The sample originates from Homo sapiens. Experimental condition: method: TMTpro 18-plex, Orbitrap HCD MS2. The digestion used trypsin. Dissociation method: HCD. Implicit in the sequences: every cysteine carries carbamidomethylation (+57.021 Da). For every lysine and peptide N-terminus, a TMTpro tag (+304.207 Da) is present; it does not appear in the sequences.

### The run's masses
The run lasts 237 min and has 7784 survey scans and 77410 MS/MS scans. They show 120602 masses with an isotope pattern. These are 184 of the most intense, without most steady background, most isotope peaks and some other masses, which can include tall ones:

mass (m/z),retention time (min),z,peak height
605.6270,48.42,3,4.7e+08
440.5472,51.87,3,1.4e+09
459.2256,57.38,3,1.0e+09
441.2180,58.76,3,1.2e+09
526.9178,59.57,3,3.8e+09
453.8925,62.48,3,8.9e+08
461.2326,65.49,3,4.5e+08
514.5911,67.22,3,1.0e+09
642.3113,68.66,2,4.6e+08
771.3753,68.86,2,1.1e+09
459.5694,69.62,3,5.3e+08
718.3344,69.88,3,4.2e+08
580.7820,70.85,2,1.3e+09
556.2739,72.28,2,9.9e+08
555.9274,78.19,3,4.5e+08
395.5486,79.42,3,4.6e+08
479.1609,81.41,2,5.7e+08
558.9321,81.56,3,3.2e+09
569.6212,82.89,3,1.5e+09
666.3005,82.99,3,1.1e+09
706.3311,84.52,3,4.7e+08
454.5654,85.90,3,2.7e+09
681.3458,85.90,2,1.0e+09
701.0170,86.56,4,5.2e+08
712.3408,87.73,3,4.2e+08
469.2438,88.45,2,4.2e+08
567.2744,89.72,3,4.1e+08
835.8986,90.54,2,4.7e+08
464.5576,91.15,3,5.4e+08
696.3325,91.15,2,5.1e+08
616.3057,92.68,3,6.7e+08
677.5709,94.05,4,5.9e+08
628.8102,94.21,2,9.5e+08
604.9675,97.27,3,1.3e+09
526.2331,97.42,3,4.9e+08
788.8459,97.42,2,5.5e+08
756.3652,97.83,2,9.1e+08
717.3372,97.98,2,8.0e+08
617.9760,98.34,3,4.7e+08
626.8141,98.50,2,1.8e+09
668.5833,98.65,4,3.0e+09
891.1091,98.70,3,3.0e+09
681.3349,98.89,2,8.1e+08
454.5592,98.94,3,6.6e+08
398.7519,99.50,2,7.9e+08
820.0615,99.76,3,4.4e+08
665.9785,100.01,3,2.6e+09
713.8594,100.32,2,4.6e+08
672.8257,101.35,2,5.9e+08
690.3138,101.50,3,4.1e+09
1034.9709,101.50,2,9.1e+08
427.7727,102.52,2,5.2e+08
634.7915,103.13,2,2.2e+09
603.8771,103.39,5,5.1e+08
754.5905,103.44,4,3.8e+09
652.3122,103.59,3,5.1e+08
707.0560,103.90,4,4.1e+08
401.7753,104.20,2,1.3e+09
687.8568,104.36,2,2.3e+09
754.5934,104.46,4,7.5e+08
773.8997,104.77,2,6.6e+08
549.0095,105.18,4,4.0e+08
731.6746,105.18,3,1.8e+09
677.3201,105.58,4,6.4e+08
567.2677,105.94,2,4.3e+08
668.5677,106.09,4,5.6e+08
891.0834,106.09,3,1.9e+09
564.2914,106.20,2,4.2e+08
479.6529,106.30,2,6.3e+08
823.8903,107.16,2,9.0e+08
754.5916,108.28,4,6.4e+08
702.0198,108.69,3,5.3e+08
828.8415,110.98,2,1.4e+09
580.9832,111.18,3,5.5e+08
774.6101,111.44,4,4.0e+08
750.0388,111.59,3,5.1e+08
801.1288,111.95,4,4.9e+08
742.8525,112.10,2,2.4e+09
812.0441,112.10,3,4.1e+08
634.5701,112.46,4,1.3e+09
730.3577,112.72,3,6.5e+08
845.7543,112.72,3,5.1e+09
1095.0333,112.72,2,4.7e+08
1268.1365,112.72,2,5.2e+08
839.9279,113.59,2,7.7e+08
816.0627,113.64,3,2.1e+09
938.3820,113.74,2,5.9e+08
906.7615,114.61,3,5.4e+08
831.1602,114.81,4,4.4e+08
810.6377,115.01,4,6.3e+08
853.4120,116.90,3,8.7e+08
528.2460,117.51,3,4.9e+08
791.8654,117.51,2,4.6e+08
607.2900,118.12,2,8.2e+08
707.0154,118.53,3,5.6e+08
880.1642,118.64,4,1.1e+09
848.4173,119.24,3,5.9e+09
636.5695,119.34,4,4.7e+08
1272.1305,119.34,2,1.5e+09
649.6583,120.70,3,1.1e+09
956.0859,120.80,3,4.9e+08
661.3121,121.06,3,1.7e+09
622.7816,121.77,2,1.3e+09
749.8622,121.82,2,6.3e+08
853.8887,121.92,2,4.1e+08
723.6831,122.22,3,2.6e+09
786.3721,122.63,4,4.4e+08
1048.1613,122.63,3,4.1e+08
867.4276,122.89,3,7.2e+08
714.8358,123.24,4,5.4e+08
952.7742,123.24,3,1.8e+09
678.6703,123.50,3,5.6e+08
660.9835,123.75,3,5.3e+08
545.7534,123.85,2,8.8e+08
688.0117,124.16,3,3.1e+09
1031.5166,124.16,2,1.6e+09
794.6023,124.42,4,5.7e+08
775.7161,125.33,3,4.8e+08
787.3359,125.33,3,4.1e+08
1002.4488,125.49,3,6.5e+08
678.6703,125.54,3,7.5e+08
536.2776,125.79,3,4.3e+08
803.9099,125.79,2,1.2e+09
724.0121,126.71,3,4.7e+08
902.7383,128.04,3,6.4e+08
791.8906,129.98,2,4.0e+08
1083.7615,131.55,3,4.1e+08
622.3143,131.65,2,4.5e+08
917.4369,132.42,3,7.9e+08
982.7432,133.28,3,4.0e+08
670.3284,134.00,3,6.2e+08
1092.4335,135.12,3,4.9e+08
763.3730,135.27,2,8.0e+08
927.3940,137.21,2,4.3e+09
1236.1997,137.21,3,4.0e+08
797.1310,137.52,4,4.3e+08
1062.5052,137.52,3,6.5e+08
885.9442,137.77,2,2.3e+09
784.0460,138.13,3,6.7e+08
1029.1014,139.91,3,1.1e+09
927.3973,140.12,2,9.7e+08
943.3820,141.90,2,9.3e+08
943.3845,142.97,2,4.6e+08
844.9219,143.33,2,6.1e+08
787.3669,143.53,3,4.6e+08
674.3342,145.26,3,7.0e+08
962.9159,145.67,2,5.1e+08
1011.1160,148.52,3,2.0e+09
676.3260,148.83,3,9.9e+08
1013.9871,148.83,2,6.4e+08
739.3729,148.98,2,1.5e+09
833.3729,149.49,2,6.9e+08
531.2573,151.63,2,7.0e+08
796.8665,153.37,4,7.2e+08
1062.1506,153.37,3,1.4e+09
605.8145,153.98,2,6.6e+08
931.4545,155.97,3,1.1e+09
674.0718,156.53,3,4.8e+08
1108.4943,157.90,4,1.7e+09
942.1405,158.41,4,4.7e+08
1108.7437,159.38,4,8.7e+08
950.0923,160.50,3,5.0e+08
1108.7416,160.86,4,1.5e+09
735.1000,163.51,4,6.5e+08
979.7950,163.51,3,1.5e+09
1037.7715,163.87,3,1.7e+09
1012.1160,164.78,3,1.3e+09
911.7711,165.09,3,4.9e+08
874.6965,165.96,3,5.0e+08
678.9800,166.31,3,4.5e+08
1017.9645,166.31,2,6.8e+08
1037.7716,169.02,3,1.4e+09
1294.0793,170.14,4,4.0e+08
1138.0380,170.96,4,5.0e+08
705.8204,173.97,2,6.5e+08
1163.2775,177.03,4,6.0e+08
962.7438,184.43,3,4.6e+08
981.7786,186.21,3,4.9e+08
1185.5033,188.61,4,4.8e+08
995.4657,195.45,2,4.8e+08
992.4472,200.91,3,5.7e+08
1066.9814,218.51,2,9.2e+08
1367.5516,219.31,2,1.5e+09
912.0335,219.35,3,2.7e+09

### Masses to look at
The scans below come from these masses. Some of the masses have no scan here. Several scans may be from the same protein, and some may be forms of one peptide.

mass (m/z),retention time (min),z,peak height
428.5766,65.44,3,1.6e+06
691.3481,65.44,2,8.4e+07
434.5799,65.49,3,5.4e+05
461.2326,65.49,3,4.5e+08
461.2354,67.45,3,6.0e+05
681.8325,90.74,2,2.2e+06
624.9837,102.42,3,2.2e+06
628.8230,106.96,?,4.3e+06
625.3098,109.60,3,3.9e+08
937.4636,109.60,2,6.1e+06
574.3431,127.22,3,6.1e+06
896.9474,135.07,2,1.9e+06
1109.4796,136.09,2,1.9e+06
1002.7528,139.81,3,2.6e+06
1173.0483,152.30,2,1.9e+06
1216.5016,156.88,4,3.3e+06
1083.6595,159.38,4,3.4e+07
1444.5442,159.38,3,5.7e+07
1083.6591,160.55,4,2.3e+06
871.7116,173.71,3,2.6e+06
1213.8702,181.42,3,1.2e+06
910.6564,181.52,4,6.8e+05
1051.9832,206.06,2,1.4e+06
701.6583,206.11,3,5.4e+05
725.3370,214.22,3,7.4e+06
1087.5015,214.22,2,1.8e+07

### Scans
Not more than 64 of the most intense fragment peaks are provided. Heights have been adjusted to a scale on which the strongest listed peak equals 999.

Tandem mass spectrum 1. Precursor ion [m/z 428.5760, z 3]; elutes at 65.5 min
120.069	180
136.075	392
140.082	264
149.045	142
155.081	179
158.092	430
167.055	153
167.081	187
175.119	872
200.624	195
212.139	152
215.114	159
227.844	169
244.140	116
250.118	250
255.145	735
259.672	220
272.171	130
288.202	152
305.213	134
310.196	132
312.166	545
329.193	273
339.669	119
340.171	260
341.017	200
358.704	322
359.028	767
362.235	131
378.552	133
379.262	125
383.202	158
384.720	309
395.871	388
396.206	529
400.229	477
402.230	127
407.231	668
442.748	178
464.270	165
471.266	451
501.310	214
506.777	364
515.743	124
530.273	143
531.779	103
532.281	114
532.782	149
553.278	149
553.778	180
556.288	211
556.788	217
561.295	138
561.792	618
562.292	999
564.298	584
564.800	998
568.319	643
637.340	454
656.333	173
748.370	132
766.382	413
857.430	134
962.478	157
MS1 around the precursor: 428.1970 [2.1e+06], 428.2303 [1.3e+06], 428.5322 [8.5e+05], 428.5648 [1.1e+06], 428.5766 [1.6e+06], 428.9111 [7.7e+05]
First choice: GRES[-18.0106]PAAGPR
Confidence in the match: 90%
What each peak is: 175.12 (y1) | 255.15 (y2-NH3) | 407.23 (b5^2) | 568.32 (y6) | 312.17 (y3-NH3) | 400.23 (y4) | 637.34 (y7) | 471.27 (y5) | 158.09 (y1-NH3) | 766.38 (y8) | 506.78 (b8^2) | 358.70 (b4^2) | 329.19 (y3) | 259.67 (b2^2) | 501.31 (b2-NH3) | 167.08 (S[-18.0106]P internal) | 155.08 (GP internal) | 442.75 (b6^2) | 383.20 (y4-NH3) | 305.21 (intact tag) | 748.37 (y8-H2O) | 362.24 (b1) | 272.17 (y2)

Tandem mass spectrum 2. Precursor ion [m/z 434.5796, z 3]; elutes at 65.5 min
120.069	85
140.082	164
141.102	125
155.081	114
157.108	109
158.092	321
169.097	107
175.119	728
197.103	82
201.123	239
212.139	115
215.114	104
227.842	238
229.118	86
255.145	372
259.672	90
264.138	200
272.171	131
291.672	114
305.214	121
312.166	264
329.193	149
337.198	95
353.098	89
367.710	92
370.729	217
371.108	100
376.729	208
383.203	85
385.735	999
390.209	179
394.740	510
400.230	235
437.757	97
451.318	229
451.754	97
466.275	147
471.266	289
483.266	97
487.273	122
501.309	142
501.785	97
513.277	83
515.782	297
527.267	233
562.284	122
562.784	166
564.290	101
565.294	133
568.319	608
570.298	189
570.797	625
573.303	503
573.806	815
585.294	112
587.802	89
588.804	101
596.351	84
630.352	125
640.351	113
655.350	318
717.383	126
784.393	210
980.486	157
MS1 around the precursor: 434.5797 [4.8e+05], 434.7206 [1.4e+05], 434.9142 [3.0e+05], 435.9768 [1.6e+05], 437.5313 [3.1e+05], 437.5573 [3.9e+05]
Against scan 1, the neutral mass is about 18.01 Da heavier. The peaks in common include scan 1's b2^2, y1, y2, y3, y4, y5 and y6. Shifted by that mass, divided by the ion's charge: that scan's b4^2 to 367.71, b6^2 to 451.75, b8^2 to 515.78, y7 to 655.35, y8 to 784.39.
First choice: GRESPAAGPR
Confidence in the match: 99%
What each peak is: 175.12 (y1) | 568.32 (y6) | 255.15 (y2-NH3) | 158.09 (y1-NH3) | 655.35 (y7) | 515.78 (b8^2) | 471.27 (y5) | 312.17 (y3-NH3) | 400.23 (y4) | 784.39 (y8) | 329.19 (y3) | 501.31 (b2-NH3) | 272.17 (y2) | 717.38 (b4-NH3) | 630.35 (b3-NH3) | 487.27 (b7^2) | 305.21 (intact tag) | 157.11 (y1-H2O) | 451.75 (b6^2) | 367.71 (b4^2) | 259.67 (b2^2) | 383.20 (y4-NH3)

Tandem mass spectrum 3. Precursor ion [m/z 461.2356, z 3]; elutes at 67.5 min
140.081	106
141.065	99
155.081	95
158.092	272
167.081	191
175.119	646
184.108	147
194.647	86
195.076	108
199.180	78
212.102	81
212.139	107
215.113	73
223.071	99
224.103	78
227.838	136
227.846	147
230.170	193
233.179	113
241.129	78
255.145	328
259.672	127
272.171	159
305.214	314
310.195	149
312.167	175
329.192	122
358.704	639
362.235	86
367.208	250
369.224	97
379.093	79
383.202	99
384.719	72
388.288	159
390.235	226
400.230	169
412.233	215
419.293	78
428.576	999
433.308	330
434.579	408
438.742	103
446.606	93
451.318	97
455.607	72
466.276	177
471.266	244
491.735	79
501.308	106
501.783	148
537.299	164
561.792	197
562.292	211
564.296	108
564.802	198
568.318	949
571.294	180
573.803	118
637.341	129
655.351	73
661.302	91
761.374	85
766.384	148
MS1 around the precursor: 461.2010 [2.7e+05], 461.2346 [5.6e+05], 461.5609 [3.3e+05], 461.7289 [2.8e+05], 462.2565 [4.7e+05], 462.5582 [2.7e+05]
Relative to scan 2, this peptide measures about 79.97 Da heavier. The peaks in common include scan 2's b2^2, y1, y2, y3, y4, y5 and y6. Moved by the same mass, divided by the ion's charge: scan 2's b6^2 to 491.74.
First choice: GRES[+79.9663]PAAGPR
Confidence in the match: 99%
What each peak is: 428.58 (p-H3PO4^3) | 568.32 (y6) | 175.12 (y1) | 358.70 (b4-H3PO4^2) | 255.15 (y2-NH3) | 305.21 (intact tag) | 158.09 (y1-NH3) | 471.27 (y5) | 312.17 (y3-NH3) | 400.23 (y4) | 272.17 (y2) | 766.38 (y8-H3PO4) | 637.34 (y7-H3PO4) | 259.67 (b2^2) | 329.19 (y3) | 501.31 (b2-NH3) | 383.20 (y4-NH3) | 155.08 (GP internal) | 362.24 (b1) | 491.74 (b6^2)

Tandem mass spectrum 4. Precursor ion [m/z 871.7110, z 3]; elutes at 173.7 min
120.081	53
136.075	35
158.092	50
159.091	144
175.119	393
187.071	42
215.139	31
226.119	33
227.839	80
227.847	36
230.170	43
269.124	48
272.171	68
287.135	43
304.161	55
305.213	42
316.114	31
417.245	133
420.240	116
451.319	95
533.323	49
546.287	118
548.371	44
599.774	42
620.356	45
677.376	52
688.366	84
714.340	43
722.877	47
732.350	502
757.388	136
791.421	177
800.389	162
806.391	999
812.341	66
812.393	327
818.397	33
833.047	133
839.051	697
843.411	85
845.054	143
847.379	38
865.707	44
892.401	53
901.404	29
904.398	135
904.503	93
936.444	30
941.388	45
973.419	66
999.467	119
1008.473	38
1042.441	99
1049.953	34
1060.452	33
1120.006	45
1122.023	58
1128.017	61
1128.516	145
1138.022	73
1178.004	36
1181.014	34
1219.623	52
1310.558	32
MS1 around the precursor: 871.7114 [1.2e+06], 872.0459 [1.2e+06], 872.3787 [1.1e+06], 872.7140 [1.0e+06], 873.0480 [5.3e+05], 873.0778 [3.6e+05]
First choice: DLSGNLWERS[+79.9663]S[+79.9663]GDGEELER
Confidence in the match: 99%
What each peak is: 839.05 (p-H3PO4^3) | 732.35 (y6) | 175.12 (y1) | 791.42 (b5) | 159.09 (immonium W) | 904.40 (y8) | 417.25 (y3) | 546.29 (y4) | 420.24 (b1) | 904.50 (b6) | 688.37 (b9^2) | 973.42 (y9-H3PO4) | 304.16 (y2) | 892.40 (b13-H3PO4^2) | 1219.62 (b8) | 677.38 (b4) | 158.09 (y1-NH3) | 533.32 (b2) | 722.88 (b10-H3PO4^2) | 941.39 (b13^2) | 620.36 (b3) | 865.71 (p-H2O^3) | 287.14 (y2-NH3) | 714.34 (y6-H2O) | 305.21 (intact tag) | 187.07 (GE internal) | 847.38 (y7) | 1049.95 (b16-H3PO4^2) | 316.11 (GEE internal)

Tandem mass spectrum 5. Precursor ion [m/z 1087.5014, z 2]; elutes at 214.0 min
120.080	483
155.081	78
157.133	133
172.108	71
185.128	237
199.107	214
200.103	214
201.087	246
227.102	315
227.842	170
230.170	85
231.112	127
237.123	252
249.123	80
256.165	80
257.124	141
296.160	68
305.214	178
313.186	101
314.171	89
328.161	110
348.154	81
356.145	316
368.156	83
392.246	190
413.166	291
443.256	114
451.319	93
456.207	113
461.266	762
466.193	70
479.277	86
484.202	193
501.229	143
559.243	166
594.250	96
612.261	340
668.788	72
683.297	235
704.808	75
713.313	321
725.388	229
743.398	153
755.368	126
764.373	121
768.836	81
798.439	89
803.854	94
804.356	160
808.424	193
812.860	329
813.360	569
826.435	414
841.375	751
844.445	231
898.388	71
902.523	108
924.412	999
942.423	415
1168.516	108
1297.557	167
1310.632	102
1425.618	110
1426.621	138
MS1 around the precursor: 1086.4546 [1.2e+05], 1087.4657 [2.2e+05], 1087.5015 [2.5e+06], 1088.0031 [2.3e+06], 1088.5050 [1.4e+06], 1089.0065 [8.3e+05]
First choice: SS[+79.9663]PGQTPEEGAQALAEFA
Confidence in the match: 99%
What each peak is: 924.41 (b6-H2O) | 461.27 (b2-H3PO4) | 841.38 (b5) | 120.08 (immonium F) | 942.42 (b6) | 612.26 (PEEGAQ internal) | 713.31 (b4) | 356.15 (PEE internal) | 413.17 (PEEG internal) | 237.12 (y2) | 844.45 (b6-H3PO4) | 484.20 (PEEGA internal) | 392.25 (b1) | 305.21 (intact tag) | 1297.56 (b9) | 559.24 (b2) | 743.40 (b5-H3PO4) | 257.12 (GAQ internal) | 1426.62 (b11+i) | 456.21 (QTPE internal) | 328.16 (GAQA internal) | 1425.62 (b11) | 1168.52 (b8) | 313.19 (QAL internal) | 314.17 (LAE internal) | 348.15 (y3-H2O) | 256.17 (ALA internal) | 296.16 (LAE-H2O internal)

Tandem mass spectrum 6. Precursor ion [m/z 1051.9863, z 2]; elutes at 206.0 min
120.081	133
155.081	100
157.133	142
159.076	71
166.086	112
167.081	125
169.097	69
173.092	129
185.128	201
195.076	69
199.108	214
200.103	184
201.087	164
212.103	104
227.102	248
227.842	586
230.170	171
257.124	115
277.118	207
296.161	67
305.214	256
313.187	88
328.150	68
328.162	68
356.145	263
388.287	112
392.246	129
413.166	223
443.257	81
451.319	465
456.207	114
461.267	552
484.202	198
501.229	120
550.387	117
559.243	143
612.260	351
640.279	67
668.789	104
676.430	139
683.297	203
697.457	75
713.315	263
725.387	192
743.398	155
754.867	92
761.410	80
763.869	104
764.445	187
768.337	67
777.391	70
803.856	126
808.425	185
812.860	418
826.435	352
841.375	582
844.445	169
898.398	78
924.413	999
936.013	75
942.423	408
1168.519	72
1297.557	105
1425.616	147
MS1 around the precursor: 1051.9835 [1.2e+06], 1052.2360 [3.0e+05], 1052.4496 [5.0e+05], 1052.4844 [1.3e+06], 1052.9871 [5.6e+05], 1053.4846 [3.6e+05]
Against scan 5, the neutral mass is about 71.03 Da lighter. Shared peaks include scan 5's b1, b2, b4, b5, b6, b8, b9 and b11.
First choice: SS[+79.9663]PGQTPEEGAQALAEF
Confidence in the match: 99%
What each peak is: 924.41 (b6-H2O) | 841.38 (b5) | 461.27 (b2-H3PO4) | 942.42 (b6) | 612.26 (PEEGAQ internal) | 713.32 (b4) | 356.15 (PEE internal) | 305.21 (intact tag) | 413.17 (PEEG internal) | 277.12 (y2-H2O) | 484.20 (PEEGA internal) | 844.45 (b6-H3PO4) | 743.40 (b5-H3PO4) | 1425.62 (b11) | 559.24 (b2) | 120.08 (immonium F) | 392.25 (b1) | 257.12 (GAQ internal) | 456.21 (QTPE internal) | 166.09 (y1) | 1297.56 (b9) | 313.19 (QAL internal) | 1168.52 (b8) | 328.16 (GAQA internal) | 328.15 (TPE internal)

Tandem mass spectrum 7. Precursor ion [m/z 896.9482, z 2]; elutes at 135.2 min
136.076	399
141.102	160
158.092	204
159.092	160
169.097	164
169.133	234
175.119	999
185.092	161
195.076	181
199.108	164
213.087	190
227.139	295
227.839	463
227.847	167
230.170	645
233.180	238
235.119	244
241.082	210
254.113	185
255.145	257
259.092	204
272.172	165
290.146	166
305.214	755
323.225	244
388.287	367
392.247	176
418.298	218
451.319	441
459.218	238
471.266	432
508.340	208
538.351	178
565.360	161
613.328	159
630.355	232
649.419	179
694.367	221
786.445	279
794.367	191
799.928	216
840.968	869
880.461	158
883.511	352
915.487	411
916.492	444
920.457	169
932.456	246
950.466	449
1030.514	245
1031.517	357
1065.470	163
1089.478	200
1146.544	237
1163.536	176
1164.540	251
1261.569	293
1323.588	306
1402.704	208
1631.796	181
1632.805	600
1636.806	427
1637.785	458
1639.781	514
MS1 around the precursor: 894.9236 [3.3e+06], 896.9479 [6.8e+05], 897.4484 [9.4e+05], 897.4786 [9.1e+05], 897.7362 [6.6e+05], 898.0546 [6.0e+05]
First choice: LDDDDEGVPSSALR
Confidence in the match: 90%
What each peak is: 175.12 (y1) | 305.21 (intact tag) | 916.49 (y9+i) | 915.49 (y9) | 786.45 (y8) | 1164.54 (b8+i) | 1030.51 (y10) | 630.36 (y6) | 418.30 (b1) | 158.09 (y1-NH3) | 1163.54 (b8) | 613.33 (y6-NH3)

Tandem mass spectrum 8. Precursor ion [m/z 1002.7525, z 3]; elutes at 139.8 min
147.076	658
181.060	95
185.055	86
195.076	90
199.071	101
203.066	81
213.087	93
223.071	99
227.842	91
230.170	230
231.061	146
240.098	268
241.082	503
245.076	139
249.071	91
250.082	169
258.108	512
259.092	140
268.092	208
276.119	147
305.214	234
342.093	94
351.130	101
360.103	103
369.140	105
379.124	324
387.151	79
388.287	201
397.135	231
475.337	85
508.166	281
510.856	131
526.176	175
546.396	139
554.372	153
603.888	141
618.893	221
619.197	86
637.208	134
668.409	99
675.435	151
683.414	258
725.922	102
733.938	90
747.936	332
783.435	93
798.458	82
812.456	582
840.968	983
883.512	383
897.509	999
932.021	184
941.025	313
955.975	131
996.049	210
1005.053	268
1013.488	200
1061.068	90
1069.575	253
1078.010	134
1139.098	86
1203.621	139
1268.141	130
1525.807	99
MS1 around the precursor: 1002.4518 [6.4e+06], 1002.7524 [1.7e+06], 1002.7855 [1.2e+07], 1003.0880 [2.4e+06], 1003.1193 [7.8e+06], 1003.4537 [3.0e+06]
First choice: VKLAADEDDDDDDEEDDDEDD
Confidence in the match: 90%
What each peak is: 305.21 (intact tag) | 1013.49 (b13^2) | 231.06 (y2-H2O) | 603.89 (b6^2) | 1078.01 (b14^2) | 510.86 (b4^2) | 955.98 (b12^2) | 360.10 (y3-H2O) | 725.92 (b8^2) | 668.41 (b7^2) | 783.44 (b9^2) | 249.07 (y2) | 475.34 (b3^2)

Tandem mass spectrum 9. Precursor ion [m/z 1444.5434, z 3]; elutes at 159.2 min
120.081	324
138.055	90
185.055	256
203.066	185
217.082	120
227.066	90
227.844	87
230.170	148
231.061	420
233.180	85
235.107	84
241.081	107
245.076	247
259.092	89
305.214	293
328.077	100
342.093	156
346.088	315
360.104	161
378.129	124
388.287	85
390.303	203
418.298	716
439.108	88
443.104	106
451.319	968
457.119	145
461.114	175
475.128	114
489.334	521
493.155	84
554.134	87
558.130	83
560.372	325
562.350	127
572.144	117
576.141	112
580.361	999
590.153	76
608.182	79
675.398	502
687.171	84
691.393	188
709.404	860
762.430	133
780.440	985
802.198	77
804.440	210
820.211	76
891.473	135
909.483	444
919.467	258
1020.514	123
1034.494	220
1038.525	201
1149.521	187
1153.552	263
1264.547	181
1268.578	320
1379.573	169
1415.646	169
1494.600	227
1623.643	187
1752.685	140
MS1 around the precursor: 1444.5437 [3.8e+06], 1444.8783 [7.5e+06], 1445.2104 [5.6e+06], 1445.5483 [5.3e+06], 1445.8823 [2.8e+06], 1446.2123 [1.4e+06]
First choice: LAADEDDDDDDEEDDDEDDDDDDFDDEEAEEK
Confidence in the match: 99%
What each peak is: 580.36 (y2) | 780.44 (y4) | 451.32 (y1) | 709.40 (y3) | 418.30 (b1) | 489.33 (b2) | 675.40 (b4) | 909.48 (y5) | 231.06 (DD internal) | 560.37 (b3) | 120.08 (immonium F) | 1268.58 (y8) | 346.09 (DDD internal) | 305.21 (intact tag) | 1153.55 (y7) | 919.47 (b6) | 245.08 (DE internal) | 1494.60 (b11) | 1034.49 (b7) | 804.44 (b5) | 390.30 (a1) | 1038.53 (y6) | 691.39 (y3-H2O) | 1149.52 (b8) | 1623.64 (b12) | 203.07 (DD-CO internal) | 1264.55 (b9) | 461.11 (DDDD internal) | 1379.57 (b10) | 1415.65 (y9) | 360.10 (DED internal) | 342.09 (DED-H2O internal) | 1752.69 (b13) | 891.47 (y5-H2O) | 762.43 (y4-H2O) | 562.35 (y2-H2O) | 378.13 (DDF internal) | 1020.51 (y6-H2O) | 217.08 (DE-CO internal) | 475.13 (DEDD internal) | 241.08 (EE-H2O internal) | 227.07 (DE-H2O internal) | 259.09 (EE internal) | 493.16 (DDDF internal)

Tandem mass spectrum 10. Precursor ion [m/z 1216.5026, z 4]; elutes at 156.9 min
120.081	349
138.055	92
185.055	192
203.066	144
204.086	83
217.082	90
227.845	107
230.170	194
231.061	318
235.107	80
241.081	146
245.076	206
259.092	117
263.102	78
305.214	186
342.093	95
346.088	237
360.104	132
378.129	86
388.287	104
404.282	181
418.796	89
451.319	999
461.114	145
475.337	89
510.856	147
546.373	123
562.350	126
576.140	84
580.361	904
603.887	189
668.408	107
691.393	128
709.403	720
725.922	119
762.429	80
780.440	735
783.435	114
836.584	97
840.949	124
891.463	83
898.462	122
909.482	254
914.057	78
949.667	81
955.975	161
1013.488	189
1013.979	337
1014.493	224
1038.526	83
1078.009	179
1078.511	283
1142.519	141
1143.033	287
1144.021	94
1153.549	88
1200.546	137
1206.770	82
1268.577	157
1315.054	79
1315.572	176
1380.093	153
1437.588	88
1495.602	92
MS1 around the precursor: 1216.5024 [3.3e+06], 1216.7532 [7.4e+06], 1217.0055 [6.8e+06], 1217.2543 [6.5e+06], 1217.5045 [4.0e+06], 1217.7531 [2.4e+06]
Compared with scan 9, the neutral mass is about 531.37 Da heavier. The peaks in common include that scan's y1, y2, y3, y4, y5, y6, y7 and y8. Shifted by that mass: that scan's b1 to 949.67 (b3 here), b4 to 1206.77 (b6 here).
First choice: VKLAADEDDDDDDEEDDDEDDDDDDFDDEEAEEK
Confidence in the match: 99%
What each peak is: 451.32 (y1) | 580.36 (y2) | 780.44 (y4) | 709.40 (y3) | 120.08 (immonium F) | 231.06 (DD internal) | 1078.51 (b14^2+i) | 909.48 (y5) | 346.09 (DDD internal) | 245.08 (DE internal) | 1013.49 (b13^2) | 603.89 (b6^2) | 305.21 (intact tag) | 404.28 (b1) | 1078.01 (b14^2) | 955.98 (b12^2) | 1268.58 (y8) | 510.86 (b4^2) | 241.08 (EE-H2O internal) | 461.11 (DDDD internal) | 203.07 (DD-CO internal) | 360.10 (DED internal) | 691.39 (y3-H2O) | 562.35 (y2-H2O) | 840.95 (b10^2) | 546.37 (b5^2) | 898.46 (b11^2) | 725.92 (b8^2) | 259.09 (EE internal) | 783.44 (b9^2) | 668.41 (b7^2) | 836.58 (b2) | 342.09 (DED-H2O internal) | 217.08 (DE-CO internal) | 418.80 (b2^2) | 475.34 (b3^2) | 1153.55 (y7) | 378.13 (DDF internal) | 1038.53 (y6) | 1206.77 (b6) | 949.67 (b3) | 235.11 (DF-CO internal) | 762.43 (y4-H2O) | 263.10 (DF internal)

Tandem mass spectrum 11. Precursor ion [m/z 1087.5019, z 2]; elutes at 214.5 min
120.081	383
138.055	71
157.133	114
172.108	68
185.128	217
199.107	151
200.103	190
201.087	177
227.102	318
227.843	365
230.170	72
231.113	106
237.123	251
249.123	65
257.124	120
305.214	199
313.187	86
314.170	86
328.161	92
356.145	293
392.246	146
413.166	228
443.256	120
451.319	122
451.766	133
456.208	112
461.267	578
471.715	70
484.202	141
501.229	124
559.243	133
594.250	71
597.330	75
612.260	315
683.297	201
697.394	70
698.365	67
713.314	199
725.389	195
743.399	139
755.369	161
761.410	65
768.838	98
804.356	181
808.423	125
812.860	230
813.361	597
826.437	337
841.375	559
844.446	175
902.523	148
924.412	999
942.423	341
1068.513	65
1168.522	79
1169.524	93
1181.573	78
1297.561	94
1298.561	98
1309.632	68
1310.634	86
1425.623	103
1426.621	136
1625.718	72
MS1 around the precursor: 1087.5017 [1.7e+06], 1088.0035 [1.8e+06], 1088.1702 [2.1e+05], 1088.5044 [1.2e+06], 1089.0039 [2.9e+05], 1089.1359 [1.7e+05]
The same precursor as scan 5. The peaks in common include scan 5's b2, b4, b5, b6, b8, b9, b11 and y2.
First choice: SS[+79.9663]PGQTPEEGAQALAEFA
Confidence in the match: 99%
What each peak is: 924.41 (b6-H2O) | 461.27 (b2-H3PO4) | 841.38 (b5) | 120.08 (immonium F) | 942.42 (b6) | 612.26 (PEEGAQ internal) | 356.15 (PEE internal) | 237.12 (y2) | 413.17 (PEEG internal) | 305.21 (intact tag) | 713.31 (b4) | 844.45 (b6-H3PO4) | 392.25 (b1) | 484.20 (PEEGA internal) | 743.40 (b5-H3PO4) | 1426.62 (b11+i) | 559.24 (b2) | 257.12 (GAQ internal) | 456.21 (QTPE internal) | 1425.62 (b11) | 1298.56 (b9+i) | 1297.56 (b9) | 1169.52 (b8+i) | 328.16 (GAQA internal) | 314.17 (LAE internal) | 313.19 (QAL internal) | 1168.52 (b8)

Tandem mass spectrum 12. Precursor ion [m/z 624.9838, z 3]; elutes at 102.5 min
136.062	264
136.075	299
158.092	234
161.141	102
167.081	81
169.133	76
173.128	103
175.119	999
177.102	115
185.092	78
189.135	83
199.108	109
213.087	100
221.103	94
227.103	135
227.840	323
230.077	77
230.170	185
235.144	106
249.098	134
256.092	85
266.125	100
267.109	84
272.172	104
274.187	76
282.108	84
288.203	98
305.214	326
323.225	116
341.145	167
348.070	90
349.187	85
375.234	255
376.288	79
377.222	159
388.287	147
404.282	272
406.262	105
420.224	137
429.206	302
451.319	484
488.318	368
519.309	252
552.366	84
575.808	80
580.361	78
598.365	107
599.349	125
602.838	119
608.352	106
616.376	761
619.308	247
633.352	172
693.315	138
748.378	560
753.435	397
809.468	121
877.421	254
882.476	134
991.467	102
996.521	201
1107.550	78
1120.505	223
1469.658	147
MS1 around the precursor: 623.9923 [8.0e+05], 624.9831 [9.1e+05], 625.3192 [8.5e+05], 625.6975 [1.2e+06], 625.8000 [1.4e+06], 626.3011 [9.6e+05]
First choice: VDNDENEHQLSLR
Confidence in the match: 99%
What each peak is: 175.12 (y1) | 616.38 (y5) | 748.38 (b4) | 753.44 (y6) | 488.32 (y4) | 305.21 (intact tag) | 404.28 (b1) | 375.23 (y3) | 877.42 (b5) | 519.31 (b2) | 619.31 (p-NH3^3) | 158.09 (y1-NH3) | 1120.51 (b7) | 996.52 (y8) | 633.35 (b3) | 377.22 (y6^2) | 1469.66 (y12) | 693.32 (b9^2) | 249.10 (EH-H2O internal) | 882.48 (y7) | 599.35 (y5-NH3) | 598.37 (y5-H2O) | 991.47 (b6) | 266.13 (HQ internal) | 288.20 (y2) | 267.11 (EH internal) | 376.29 (a1) | 1107.55 (y9-H2O) | 230.08 (DN internal)

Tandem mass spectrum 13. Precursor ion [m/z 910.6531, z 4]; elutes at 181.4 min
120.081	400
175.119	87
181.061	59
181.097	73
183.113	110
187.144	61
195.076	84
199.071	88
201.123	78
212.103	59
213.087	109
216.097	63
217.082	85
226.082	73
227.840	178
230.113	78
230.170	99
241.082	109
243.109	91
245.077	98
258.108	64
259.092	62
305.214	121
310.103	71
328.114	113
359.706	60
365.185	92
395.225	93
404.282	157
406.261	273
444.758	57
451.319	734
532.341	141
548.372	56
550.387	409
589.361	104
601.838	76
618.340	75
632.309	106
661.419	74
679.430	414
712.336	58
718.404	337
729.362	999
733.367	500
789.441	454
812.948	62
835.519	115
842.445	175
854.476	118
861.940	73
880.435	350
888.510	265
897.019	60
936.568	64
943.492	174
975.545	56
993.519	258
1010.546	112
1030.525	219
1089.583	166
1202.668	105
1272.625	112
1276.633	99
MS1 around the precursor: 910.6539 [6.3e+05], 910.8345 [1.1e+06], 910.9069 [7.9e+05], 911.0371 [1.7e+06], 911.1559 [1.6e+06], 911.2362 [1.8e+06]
First choice: TPDDFLN[+0.9840]S[+79.9663]VDEM[+15.9949]DTGDTINQSTLPSQQNR
Confidence in the match: 85%
What each peak is: 729.36 (y6) | 733.37 (b4) | 120.08 (immonium F) | 880.44 (b5) | 406.26 (b1) | 993.52 (b6) | 1030.53 (y9) | 842.45 (y7) | 943.49 (y8) | 305.21 (intact tag) | 328.11 (PDD internal) | 1272.63 (y11) | 632.31 (y5) | 1276.63 (b9-H3PO4) | 365.19 (y6^2) | 175.12 (y1) | 618.34 (b3) | 712.34 (y6-NH3)

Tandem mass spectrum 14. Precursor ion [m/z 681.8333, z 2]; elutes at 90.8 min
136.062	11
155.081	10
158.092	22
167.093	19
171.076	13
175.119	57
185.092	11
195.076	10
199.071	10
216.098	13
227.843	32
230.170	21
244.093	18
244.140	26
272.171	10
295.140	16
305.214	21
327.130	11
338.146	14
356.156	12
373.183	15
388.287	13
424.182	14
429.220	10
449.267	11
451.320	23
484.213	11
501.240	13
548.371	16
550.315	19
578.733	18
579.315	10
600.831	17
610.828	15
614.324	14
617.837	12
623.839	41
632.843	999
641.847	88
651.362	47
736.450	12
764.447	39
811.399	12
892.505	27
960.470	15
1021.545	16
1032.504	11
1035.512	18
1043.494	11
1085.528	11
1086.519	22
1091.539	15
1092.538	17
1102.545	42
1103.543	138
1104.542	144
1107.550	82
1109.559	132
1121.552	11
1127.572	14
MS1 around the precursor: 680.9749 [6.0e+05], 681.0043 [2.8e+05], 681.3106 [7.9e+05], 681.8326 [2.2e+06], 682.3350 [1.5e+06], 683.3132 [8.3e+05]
First choice: GSTTLQES[+79.9663]R
Confidence in the match: 99%
What each peak is: 632.84 (p-H3PO4^2) | 175.12 (y1) | 651.36 (b4) | 764.45 (b5) | 892.51 (b6) | 244.14 (y2-H3PO4) | 158.09 (y1-NH3) | 305.21 (intact tag) | 550.32 (b3) | 1021.55 (b7) | 373.18 (y3-H3PO4) | 614.32 (y5-H3PO4) | 501.24 (y4-H3PO4) | 736.45 (a5) | 449.27 (b2)

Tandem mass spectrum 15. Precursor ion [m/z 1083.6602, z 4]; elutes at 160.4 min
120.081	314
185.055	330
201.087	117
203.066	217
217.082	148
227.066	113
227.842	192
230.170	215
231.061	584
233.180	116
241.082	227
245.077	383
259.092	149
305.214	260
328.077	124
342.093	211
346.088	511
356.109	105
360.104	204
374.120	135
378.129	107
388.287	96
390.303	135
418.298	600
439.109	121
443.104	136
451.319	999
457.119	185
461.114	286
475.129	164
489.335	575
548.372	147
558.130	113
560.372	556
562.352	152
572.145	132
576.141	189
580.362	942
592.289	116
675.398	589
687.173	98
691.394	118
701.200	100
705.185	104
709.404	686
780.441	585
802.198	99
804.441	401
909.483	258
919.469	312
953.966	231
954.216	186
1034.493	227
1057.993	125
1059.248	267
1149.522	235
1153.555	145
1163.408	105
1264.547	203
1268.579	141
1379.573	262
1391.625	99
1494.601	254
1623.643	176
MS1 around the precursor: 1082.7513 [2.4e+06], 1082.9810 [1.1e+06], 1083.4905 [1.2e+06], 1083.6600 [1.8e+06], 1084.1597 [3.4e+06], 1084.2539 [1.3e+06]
The same neutral mass as scan 9, in a different charge state. Shared peaks include scan 9's b12, y1, y2, y3, y4, y5, y7 and y8.
First choice: LAADEDDDDDDEEDDDEDDDDDDFDDEEAEEK
Confidence in the match: 99%
What each peak is: 451.32 (y1) | 580.36 (y2) | 709.40 (y3) | 418.30 (b1) | 675.40 (b4) | 780.44 (y4) | 231.06 (DD internal) | 489.34 (b2) | 560.37 (b3) | 346.09 (DDD internal) | 804.44 (b5) | 245.08 (DE internal) | 120.08 (immonium F) | 919.47 (b6) | 461.11 (DDDD internal) | 1379.57 (b10) | 305.21 (intact tag) | 909.48 (y5) | 1494.60 (b11) | 1149.52 (b8) | 241.08 (EE-H2O internal) | 1034.49 (b7) | 203.07 (DD-CO internal) | 342.09 (DED-H2O internal) | 360.10 (DED internal) | 1264.55 (b9) | 1623.64 (b12) | 475.13 (DEDD internal) | 562.35 (y2-H2O) | 259.09 (EE internal) | 217.08 (DE-CO internal) | 1153.56 (y7) | 1268.58 (y8) | 390.30 (a1) | 374.12 (DEE internal) | 691.39 (y3-H2O) | 201.09 (EA internal) | 227.07 (DE-H2O internal) | 378.13 (DDF internal) | 356.11 (DEE-H2O internal)

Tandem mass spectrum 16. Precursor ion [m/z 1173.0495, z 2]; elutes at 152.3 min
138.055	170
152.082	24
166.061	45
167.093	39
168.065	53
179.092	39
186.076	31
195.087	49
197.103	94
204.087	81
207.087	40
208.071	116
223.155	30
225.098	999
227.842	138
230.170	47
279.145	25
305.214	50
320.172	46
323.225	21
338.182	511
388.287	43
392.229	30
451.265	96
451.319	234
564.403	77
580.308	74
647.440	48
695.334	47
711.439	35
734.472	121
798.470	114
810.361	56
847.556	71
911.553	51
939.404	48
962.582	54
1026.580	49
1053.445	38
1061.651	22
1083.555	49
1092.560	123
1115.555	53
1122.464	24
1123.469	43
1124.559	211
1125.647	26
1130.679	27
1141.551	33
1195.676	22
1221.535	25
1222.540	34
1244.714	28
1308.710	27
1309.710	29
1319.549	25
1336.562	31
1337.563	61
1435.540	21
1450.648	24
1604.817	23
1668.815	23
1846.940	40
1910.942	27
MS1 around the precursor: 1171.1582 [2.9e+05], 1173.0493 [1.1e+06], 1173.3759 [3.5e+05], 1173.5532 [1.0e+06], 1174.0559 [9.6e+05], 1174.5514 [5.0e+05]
First choice: unknown

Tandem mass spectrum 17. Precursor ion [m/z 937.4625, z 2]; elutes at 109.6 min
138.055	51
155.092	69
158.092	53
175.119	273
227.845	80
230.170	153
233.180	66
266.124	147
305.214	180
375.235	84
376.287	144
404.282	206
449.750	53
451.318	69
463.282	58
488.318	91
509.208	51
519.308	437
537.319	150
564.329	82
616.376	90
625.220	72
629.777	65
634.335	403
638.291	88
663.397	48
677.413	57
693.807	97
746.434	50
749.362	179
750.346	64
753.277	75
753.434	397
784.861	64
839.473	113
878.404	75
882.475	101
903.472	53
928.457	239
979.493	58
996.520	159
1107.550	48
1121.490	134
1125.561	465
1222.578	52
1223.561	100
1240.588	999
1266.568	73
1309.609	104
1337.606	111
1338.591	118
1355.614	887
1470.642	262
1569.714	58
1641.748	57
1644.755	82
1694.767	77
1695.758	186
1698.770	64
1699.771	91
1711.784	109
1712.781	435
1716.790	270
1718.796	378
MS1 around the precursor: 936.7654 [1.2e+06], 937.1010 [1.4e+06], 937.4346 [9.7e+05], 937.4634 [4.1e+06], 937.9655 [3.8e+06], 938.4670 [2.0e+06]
Against scan 12, the neutral mass is about 0.98 Da heavier. Recurring here: scan 12's b2, y1, y3, y4, y5, y6, y7 and y8. Shifted by that mass, divided by the ion's charge: scan 12's b3 to 634.34, b4 to 749.36, b5 to 878.40, b7 to 1121.49, b9^2 to 693.81.
First choice: VDN[+0.9840]DENEHQLSLR
Confidence in the match: 99%
What each peak is: 1240.59 (y10) | 1355.61 (y11) | 1125.56 (y9) | 519.31 (b2) | 634.34 (b3) | 753.43 (y6) | 175.12 (y1) | 1470.64 (y12) | 928.46 (p-H2O^2) | 404.28 (b1) | 305.21 (intact tag) | 749.36 (b4) | 996.52 (y8) | 266.12 (HQ internal) | 376.29 (a1) | 1121.49 (b7) | 1338.59 (y11-NH3) | 1337.61 (y11-H2O) | 882.48 (y7) | 1223.56 (y10-NH3) | 693.81 (b9^2) | 488.32 (y4) | 616.38 (y5) | 375.24 (y3) | 878.40 (b5) | 629.78 (b8^2) | 750.35 (b10^2) | 784.86 (b11-H2O^2) | 979.49 (y8-NH3) | 158.09 (y1-NH3) | 1222.58 (y10-H2O) | 509.21 (NEHQ internal) | 1107.55 (y9-H2O)

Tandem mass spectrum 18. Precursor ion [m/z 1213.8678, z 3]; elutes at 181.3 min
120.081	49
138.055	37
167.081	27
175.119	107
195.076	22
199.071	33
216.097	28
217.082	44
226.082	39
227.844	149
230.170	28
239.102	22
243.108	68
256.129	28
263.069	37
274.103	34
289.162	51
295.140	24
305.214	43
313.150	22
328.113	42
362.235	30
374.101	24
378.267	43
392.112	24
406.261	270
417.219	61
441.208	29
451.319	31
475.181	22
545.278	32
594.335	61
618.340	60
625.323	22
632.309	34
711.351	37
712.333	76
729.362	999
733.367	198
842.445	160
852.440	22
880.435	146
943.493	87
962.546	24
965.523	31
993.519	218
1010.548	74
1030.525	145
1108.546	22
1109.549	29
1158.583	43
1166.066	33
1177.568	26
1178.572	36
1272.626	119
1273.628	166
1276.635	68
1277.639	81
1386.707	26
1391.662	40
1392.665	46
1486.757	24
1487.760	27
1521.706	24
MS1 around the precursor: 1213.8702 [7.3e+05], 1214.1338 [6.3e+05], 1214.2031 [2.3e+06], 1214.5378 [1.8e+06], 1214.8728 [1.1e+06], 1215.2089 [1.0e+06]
The same neutral mass as scan 13, at another charge and at about the same time. Recurring here: scan 13's b6, y1, y5, y6, y7, y8, y9 and y11.
First choice: TPDDFLN[+0.9840]S[+79.9663]VDEM[+15.9949]DTGDTINQSTLPSQQNR
Confidence in the match: 90%
What each peak is: 729.36 (y6) | 406.26 (b1) | 993.52 (b6) | 733.37 (b4) | 1273.63 (y11+i) | 842.45 (y7) | 880.44 (b5) | 1030.53 (y9) | 1272.63 (y11) | 175.12 (y1) | 943.49 (y8) | 1277.64 (b9-H3PO4+i) | 712.33 (y6-NH3) | 243.11 (NQ internal) | 1276.64 (b9-H3PO4) | 417.22 (y3) | 618.34 (b3) | 289.16 (y2) | 120.08 (immonium F) | 1392.67 (b10-H3PO4+i) | 217.08 (DT internal) | 305.21 (intact tag) | 1158.58 (y10) | 378.27 (a1) | 328.11 (PDD internal) | 1391.66 (b10-H3PO4) | 711.35 (y6-H2O) | 263.07 (M[+15.9949]D internal) | 1178.57 (b8-H3PO4+i) | 632.31 (y5) | 274.10 (DTG internal) | 199.07 (DT-H2O internal) | 545.28 (y4) | 965.52 (a6) | 441.21 (PSQQ internal) | 1109.55 (b7+i) | 216.10 (QS internal) | 1487.76 (y13+i) | 1177.57 (b8-H3PO4) | 295.14 (PSQ-H2O internal) | 1486.76 (y13) | 392.11 (DEM[+15.9949] internal) | 374.10 (DEM[+15.9949]-H2O internal) | 1108.55 (b7) | 852.44 (a5) | 313.15 (PSQ internal) | 475.18 (PDDF internal)

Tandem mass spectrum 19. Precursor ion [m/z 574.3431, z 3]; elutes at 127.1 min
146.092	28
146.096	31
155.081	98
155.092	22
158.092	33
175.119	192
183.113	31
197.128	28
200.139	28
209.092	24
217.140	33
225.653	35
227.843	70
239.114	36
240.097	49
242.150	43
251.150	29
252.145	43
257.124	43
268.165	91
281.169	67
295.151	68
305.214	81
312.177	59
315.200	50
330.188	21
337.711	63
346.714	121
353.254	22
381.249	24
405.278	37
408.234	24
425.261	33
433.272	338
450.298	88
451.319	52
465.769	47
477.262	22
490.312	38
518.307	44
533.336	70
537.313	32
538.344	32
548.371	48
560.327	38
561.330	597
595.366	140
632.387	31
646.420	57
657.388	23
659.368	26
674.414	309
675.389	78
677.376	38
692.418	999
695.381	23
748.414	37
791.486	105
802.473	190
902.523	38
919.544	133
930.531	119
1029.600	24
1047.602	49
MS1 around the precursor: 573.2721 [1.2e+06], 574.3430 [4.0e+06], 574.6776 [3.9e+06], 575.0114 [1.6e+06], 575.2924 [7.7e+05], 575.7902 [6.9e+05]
First choice: QQLQQVPGLLHR
Confidence in the match: 99%
What each peak is: 692.42 (y6) | 561.33 (b2) | 433.27 (b1) | 674.41 (b3) | 175.12 (y1) | 802.47 (b4) | 595.37 (y5) | 919.54 (y8) | 346.71 (y6^2) | 930.53 (b5) | 791.49 (y7) | 155.08 (PG internal) | 268.17 (PGL internal) | 305.21 (intact tag) | 675.39 (y6-NH3) | 533.34 (a2) | 295.15 (y2-NH3) | 312.18 (y2) | 646.42 (a3) | 1047.60 (y9) | 518.31 (PGLLH internal) | 257.12 (QQ internal) | 242.15 (QL internal) | 902.52 (y8-NH3) | 405.28 (a1) | 425.26 (y3) | 158.09 (y1-NH3) | 538.34 (y4) | 251.15 (LH internal) | 197.13 (VP internal) | 1029.60 (b6) | 381.25 (PGLL internal) | 408.23 (y3-NH3) | 657.39 (b3-NH3)

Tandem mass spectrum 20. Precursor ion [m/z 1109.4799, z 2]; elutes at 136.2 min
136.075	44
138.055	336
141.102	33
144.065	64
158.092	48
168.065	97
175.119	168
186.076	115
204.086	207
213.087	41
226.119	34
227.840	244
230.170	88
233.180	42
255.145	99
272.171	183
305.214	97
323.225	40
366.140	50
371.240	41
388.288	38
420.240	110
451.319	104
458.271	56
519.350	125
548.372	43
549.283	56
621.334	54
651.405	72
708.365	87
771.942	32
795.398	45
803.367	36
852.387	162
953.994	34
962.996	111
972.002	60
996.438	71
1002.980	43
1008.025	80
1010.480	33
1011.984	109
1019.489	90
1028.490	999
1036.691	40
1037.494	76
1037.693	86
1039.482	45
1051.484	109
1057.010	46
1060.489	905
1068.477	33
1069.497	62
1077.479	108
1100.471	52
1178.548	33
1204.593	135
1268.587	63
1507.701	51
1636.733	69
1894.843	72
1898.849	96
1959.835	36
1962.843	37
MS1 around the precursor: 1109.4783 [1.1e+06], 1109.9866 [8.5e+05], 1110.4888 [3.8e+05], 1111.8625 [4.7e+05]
First choice: DESTDSGLS[+79.9663]M[+15.9949]SSYSVPR
Confidence in the match: 90%
Also possible: DESTDS[+79.9663]GLSM[+15.9949]SSYSVPR (prob. 5%)
Positional isomers that this scan does not fully resolve.
What each peak is (top candidate): 1060.49 (p-H3PO4^2) | 272.17 (y2) | 175.12 (y1) | 852.39 (b5) | 420.24 (b1) | 1077.48 (p-CH4SO^2) | 255.15 (y2-NH3) | 305.21 (intact tag) | 708.37 (y6) | 996.44 (b7) | 1268.59 (y12-H3PO4) | 549.28 (b2) | 458.27 (y4) | 621.33 (y5) | 1100.47 (p-H2O^2) | 158.09 (y1-NH3) | 795.40 (y7) | 136.08 (immonium Y) | 371.24 (y3) | 1178.55 (b9-H3PO4)

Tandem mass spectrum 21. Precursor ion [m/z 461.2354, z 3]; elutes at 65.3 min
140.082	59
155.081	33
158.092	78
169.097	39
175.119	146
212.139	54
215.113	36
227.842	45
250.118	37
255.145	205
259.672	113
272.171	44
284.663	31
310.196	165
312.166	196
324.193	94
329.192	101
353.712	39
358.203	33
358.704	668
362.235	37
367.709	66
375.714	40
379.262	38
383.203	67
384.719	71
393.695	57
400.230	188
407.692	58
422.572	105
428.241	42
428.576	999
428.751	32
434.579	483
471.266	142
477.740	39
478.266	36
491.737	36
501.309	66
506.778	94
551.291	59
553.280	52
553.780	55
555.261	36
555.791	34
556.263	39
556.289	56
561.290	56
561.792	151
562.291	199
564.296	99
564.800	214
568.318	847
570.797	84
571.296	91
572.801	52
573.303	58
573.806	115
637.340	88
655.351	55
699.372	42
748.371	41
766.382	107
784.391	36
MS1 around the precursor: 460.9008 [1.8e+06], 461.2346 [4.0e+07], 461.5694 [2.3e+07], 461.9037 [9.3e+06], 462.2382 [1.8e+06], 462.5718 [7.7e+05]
The same precursor as scan 3, but 2 min earlier. Recurring here: that scan's b2^2, b6^2, y1, y2, y3, y4, y5 and y6.
First choice: GRES[+79.9663]PAAGPR
Confidence in the match: 99%
What each peak is: 428.58 (p-H3PO4^3) | 568.32 (y6) | 358.70 (b4-H3PO4^2) | 255.15 (y2-NH3) | 312.17 (y3-NH3) | 400.23 (y4) | 175.12 (y1) | 471.27 (y5) | 259.67 (b2^2) | 766.38 (y8-H3PO4) | 329.19 (y3) | 506.78 (b8-H3PO4^2) | 324.19 (b3^2) | 637.34 (y7-H3PO4) | 158.09 (y1-NH3) | 383.20 (y4-NH3) | 501.31 (b2-NH3) | 551.29 (y6-NH3) | 407.69 (b4^2) | 272.17 (y2) | 169.10 (PA internal) | 362.24 (b1) | 491.74 (b6^2) | 478.27 (b7-H3PO4^2) | 155.08 (GP internal) | 284.66 (y6^2)

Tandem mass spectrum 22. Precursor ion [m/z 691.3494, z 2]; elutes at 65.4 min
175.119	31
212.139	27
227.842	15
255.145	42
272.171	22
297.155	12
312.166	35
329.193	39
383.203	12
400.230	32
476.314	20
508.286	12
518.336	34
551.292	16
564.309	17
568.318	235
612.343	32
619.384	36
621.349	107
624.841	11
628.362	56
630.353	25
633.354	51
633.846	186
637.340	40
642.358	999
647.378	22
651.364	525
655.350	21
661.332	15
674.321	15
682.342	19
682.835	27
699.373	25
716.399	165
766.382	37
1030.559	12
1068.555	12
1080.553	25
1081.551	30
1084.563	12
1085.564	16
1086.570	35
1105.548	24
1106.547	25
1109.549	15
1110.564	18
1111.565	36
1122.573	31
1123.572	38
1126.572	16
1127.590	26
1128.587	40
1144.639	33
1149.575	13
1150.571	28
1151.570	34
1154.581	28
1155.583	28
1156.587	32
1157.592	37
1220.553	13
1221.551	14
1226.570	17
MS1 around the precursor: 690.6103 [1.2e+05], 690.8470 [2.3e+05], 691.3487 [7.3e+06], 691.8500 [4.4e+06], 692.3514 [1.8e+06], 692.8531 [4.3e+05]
Same neutral mass as scan 21, in a different charge state and at about the same time. Shared peaks include scan 21's y1, y2, y3, y4 and y6.
First choice: GRES[+79.9663]PAAGPR
Confidence in the match: 99%
What each peak is: 642.36 (p-H3PO4^2) | 568.32 (y6) | 716.40 (b4-H3PO4) | 255.15 (y2-NH3) | 637.34 (y7-H3PO4) | 329.19 (y3) | 766.38 (y8-H3PO4) | 619.38 (a3) | 312.17 (y3-NH3) | 518.34 (b2) | 400.23 (y4) | 175.12 (y1) | 682.84 (p-NH3^2) | 630.35 (b3-NH3) | 647.38 (b3) | 272.17 (y2) | 682.34 (p-H2O^2) | 551.29 (y6-NH3) | 383.20 (y4-NH3) | 297.16 (PAAG internal)

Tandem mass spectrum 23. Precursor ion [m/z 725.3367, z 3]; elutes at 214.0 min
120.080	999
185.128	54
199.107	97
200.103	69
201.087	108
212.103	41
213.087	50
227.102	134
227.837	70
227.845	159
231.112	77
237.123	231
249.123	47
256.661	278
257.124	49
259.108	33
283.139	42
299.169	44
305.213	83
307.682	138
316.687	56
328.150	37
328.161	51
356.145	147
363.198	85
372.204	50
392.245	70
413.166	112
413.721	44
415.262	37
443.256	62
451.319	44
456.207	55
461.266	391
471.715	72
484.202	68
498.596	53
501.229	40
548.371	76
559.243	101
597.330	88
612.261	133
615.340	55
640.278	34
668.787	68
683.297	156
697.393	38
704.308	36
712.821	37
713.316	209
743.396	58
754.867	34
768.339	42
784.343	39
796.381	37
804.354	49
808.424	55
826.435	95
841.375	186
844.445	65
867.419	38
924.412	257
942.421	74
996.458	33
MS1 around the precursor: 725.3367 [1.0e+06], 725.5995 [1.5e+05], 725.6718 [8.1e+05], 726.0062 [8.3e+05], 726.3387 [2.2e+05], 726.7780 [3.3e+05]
The same neutral mass as scan 5, in a different charge state and at about the same time. Shared peaks include scan 5's b1, b2, b4, b5, b6 and y2.
First choice: SS[+79.9663]PGQTPEEGAQALAEFA
Confidence in the match: 90%
What each peak is: 120.08 (immonium F) | 461.27 (b2-H3PO4) | 924.41 (b6-H2O) | 237.12 (y2) | 713.32 (b4) | 841.38 (b5) | 356.15 (PEE internal) | 227.10 (PE internal) | 612.26 (PEEGAQ internal) | 413.17 (PEEG internal) | 201.09 (AE internal) | 559.24 (b2) | 199.11 (TP internal) | 305.21 (intact tag) | 942.42 (b6) | 392.25 (b1) | 200.10 (AQ internal) | 484.20 (PEEGA internal) | 844.45 (b6-H3PO4) | 743.40 (b5-H3PO4) | 615.34 (b4-H3PO4) | 456.21 (QTPE internal) | 185.13 (AL internal) | 328.16 (GAQA internal) | 257.12 (GAQ internal) | 283.14 (PGQ internal) | 328.15 (TPE internal)

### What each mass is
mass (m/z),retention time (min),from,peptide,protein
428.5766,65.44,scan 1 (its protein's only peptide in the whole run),GRES[-18.0106]PAAGPR,BAZ2A (rests on one peptide)
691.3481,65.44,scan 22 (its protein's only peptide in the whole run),GRES[+79.9663]PAAGPR,BAZ2A (rests on one peptide)
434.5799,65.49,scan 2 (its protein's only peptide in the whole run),GRESPAAGPR,BAZ2A (rests on one peptide)
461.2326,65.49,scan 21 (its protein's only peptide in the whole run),GRES[+79.9663]PAAGPR,BAZ2A (rests on one peptide)
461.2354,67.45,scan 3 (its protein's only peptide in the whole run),GRES[+79.9663]PAAGPR,BAZ2A (rests on one peptide)
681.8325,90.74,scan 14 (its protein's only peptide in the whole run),GSTTLQES[+79.9663]R,SCN5A (rests on one peptide)
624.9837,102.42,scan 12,VDNDENEHQLSLR,NPM1
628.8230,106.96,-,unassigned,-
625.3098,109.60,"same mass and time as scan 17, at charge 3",VDN[+0.9840]DENEHQLSLR,NPM1
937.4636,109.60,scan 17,VDN[+0.9840]DENEHQLSLR,NPM1
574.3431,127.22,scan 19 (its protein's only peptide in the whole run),QQLQQVPGLLHR,TTLL12 (rests on one peptide)
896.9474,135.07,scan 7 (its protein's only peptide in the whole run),LDDDDEGVPSSALR,CDK5 (rests on one peptide)
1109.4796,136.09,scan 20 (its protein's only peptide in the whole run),DESTDSGLS[+79.9663]M[+15.9949]SSYSVPR (site uncertain),YAP1 (rests on one peptide)
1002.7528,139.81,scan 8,VKLAADEDDDDDDEEDDDEDD,NPM1
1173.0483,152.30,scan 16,unassigned,-
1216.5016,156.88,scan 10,VKLAADEDDDDDDEEDDDEDDDDDDFDDEEAEEK,NPM1
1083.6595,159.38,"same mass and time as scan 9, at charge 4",LAADEDDDDDDEEDDDEDDDDDDFDDEEAEEK,NPM1
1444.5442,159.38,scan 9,LAADEDDDDDDEEDDDEDDDDDDFDDEEAEEK,NPM1
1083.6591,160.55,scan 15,LAADEDDDDDDEEDDDEDDDDDDFDDEEAEEK,NPM1
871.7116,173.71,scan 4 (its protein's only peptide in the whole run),DLSGNLWERS[+79.9663]S[+79.9663]GDGEELER,SLC35A5 (rests on one peptide)
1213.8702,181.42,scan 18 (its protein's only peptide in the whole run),TPDDFLN[+0.9840]S[+79.9663]VDEM[+15.9949]DTGDTINQSTLPSQQNR,YAP1 (rests on one peptide)
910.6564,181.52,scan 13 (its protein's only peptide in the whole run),TPDDFLN[+0.9840]S[+79.9663]VDEM[+15.9949]DTGDTINQSTLPSQQNR,YAP1 (rests on one peptide)
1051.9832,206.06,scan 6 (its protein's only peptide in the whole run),SS[+79.9663]PGQTPEEGAQALAEF,TTLL12 (rests on one peptide)
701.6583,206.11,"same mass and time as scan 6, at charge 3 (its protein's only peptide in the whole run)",SS[+79.9663]PGQTPEEGAQALAEF,TTLL12 (rests on one peptide)
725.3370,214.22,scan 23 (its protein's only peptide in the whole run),SS[+79.9663]PGQTPEEGAQALAEFA,TTLL12 (rests on one peptide)
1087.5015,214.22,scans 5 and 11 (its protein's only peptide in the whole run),SS[+79.9663]PGQTPEEGAQALAEFA,TTLL12 (rests on one peptide)

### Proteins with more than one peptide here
- Scans 5, 6, 11, 19 and 23: 3 peptides of Tubulin--tyrosine ligase-like protein 12 (TTLL12, Q14166). These scans cover residues 15-32 and 133-144 of its 644 residues.
- Scans 8, 9, 10, 12, 15 and 17: 4 peptides of Nucleophosmin (NPM1, P06748). These scans cover residues 33-45 and 156-189 of its 294 residues.
- Scans 13, 18 and 20: 2 peptides of Transcriptional coactivator YAP1 (YAP1, P46937). These scans cover residues 395-440 of its 504 residues.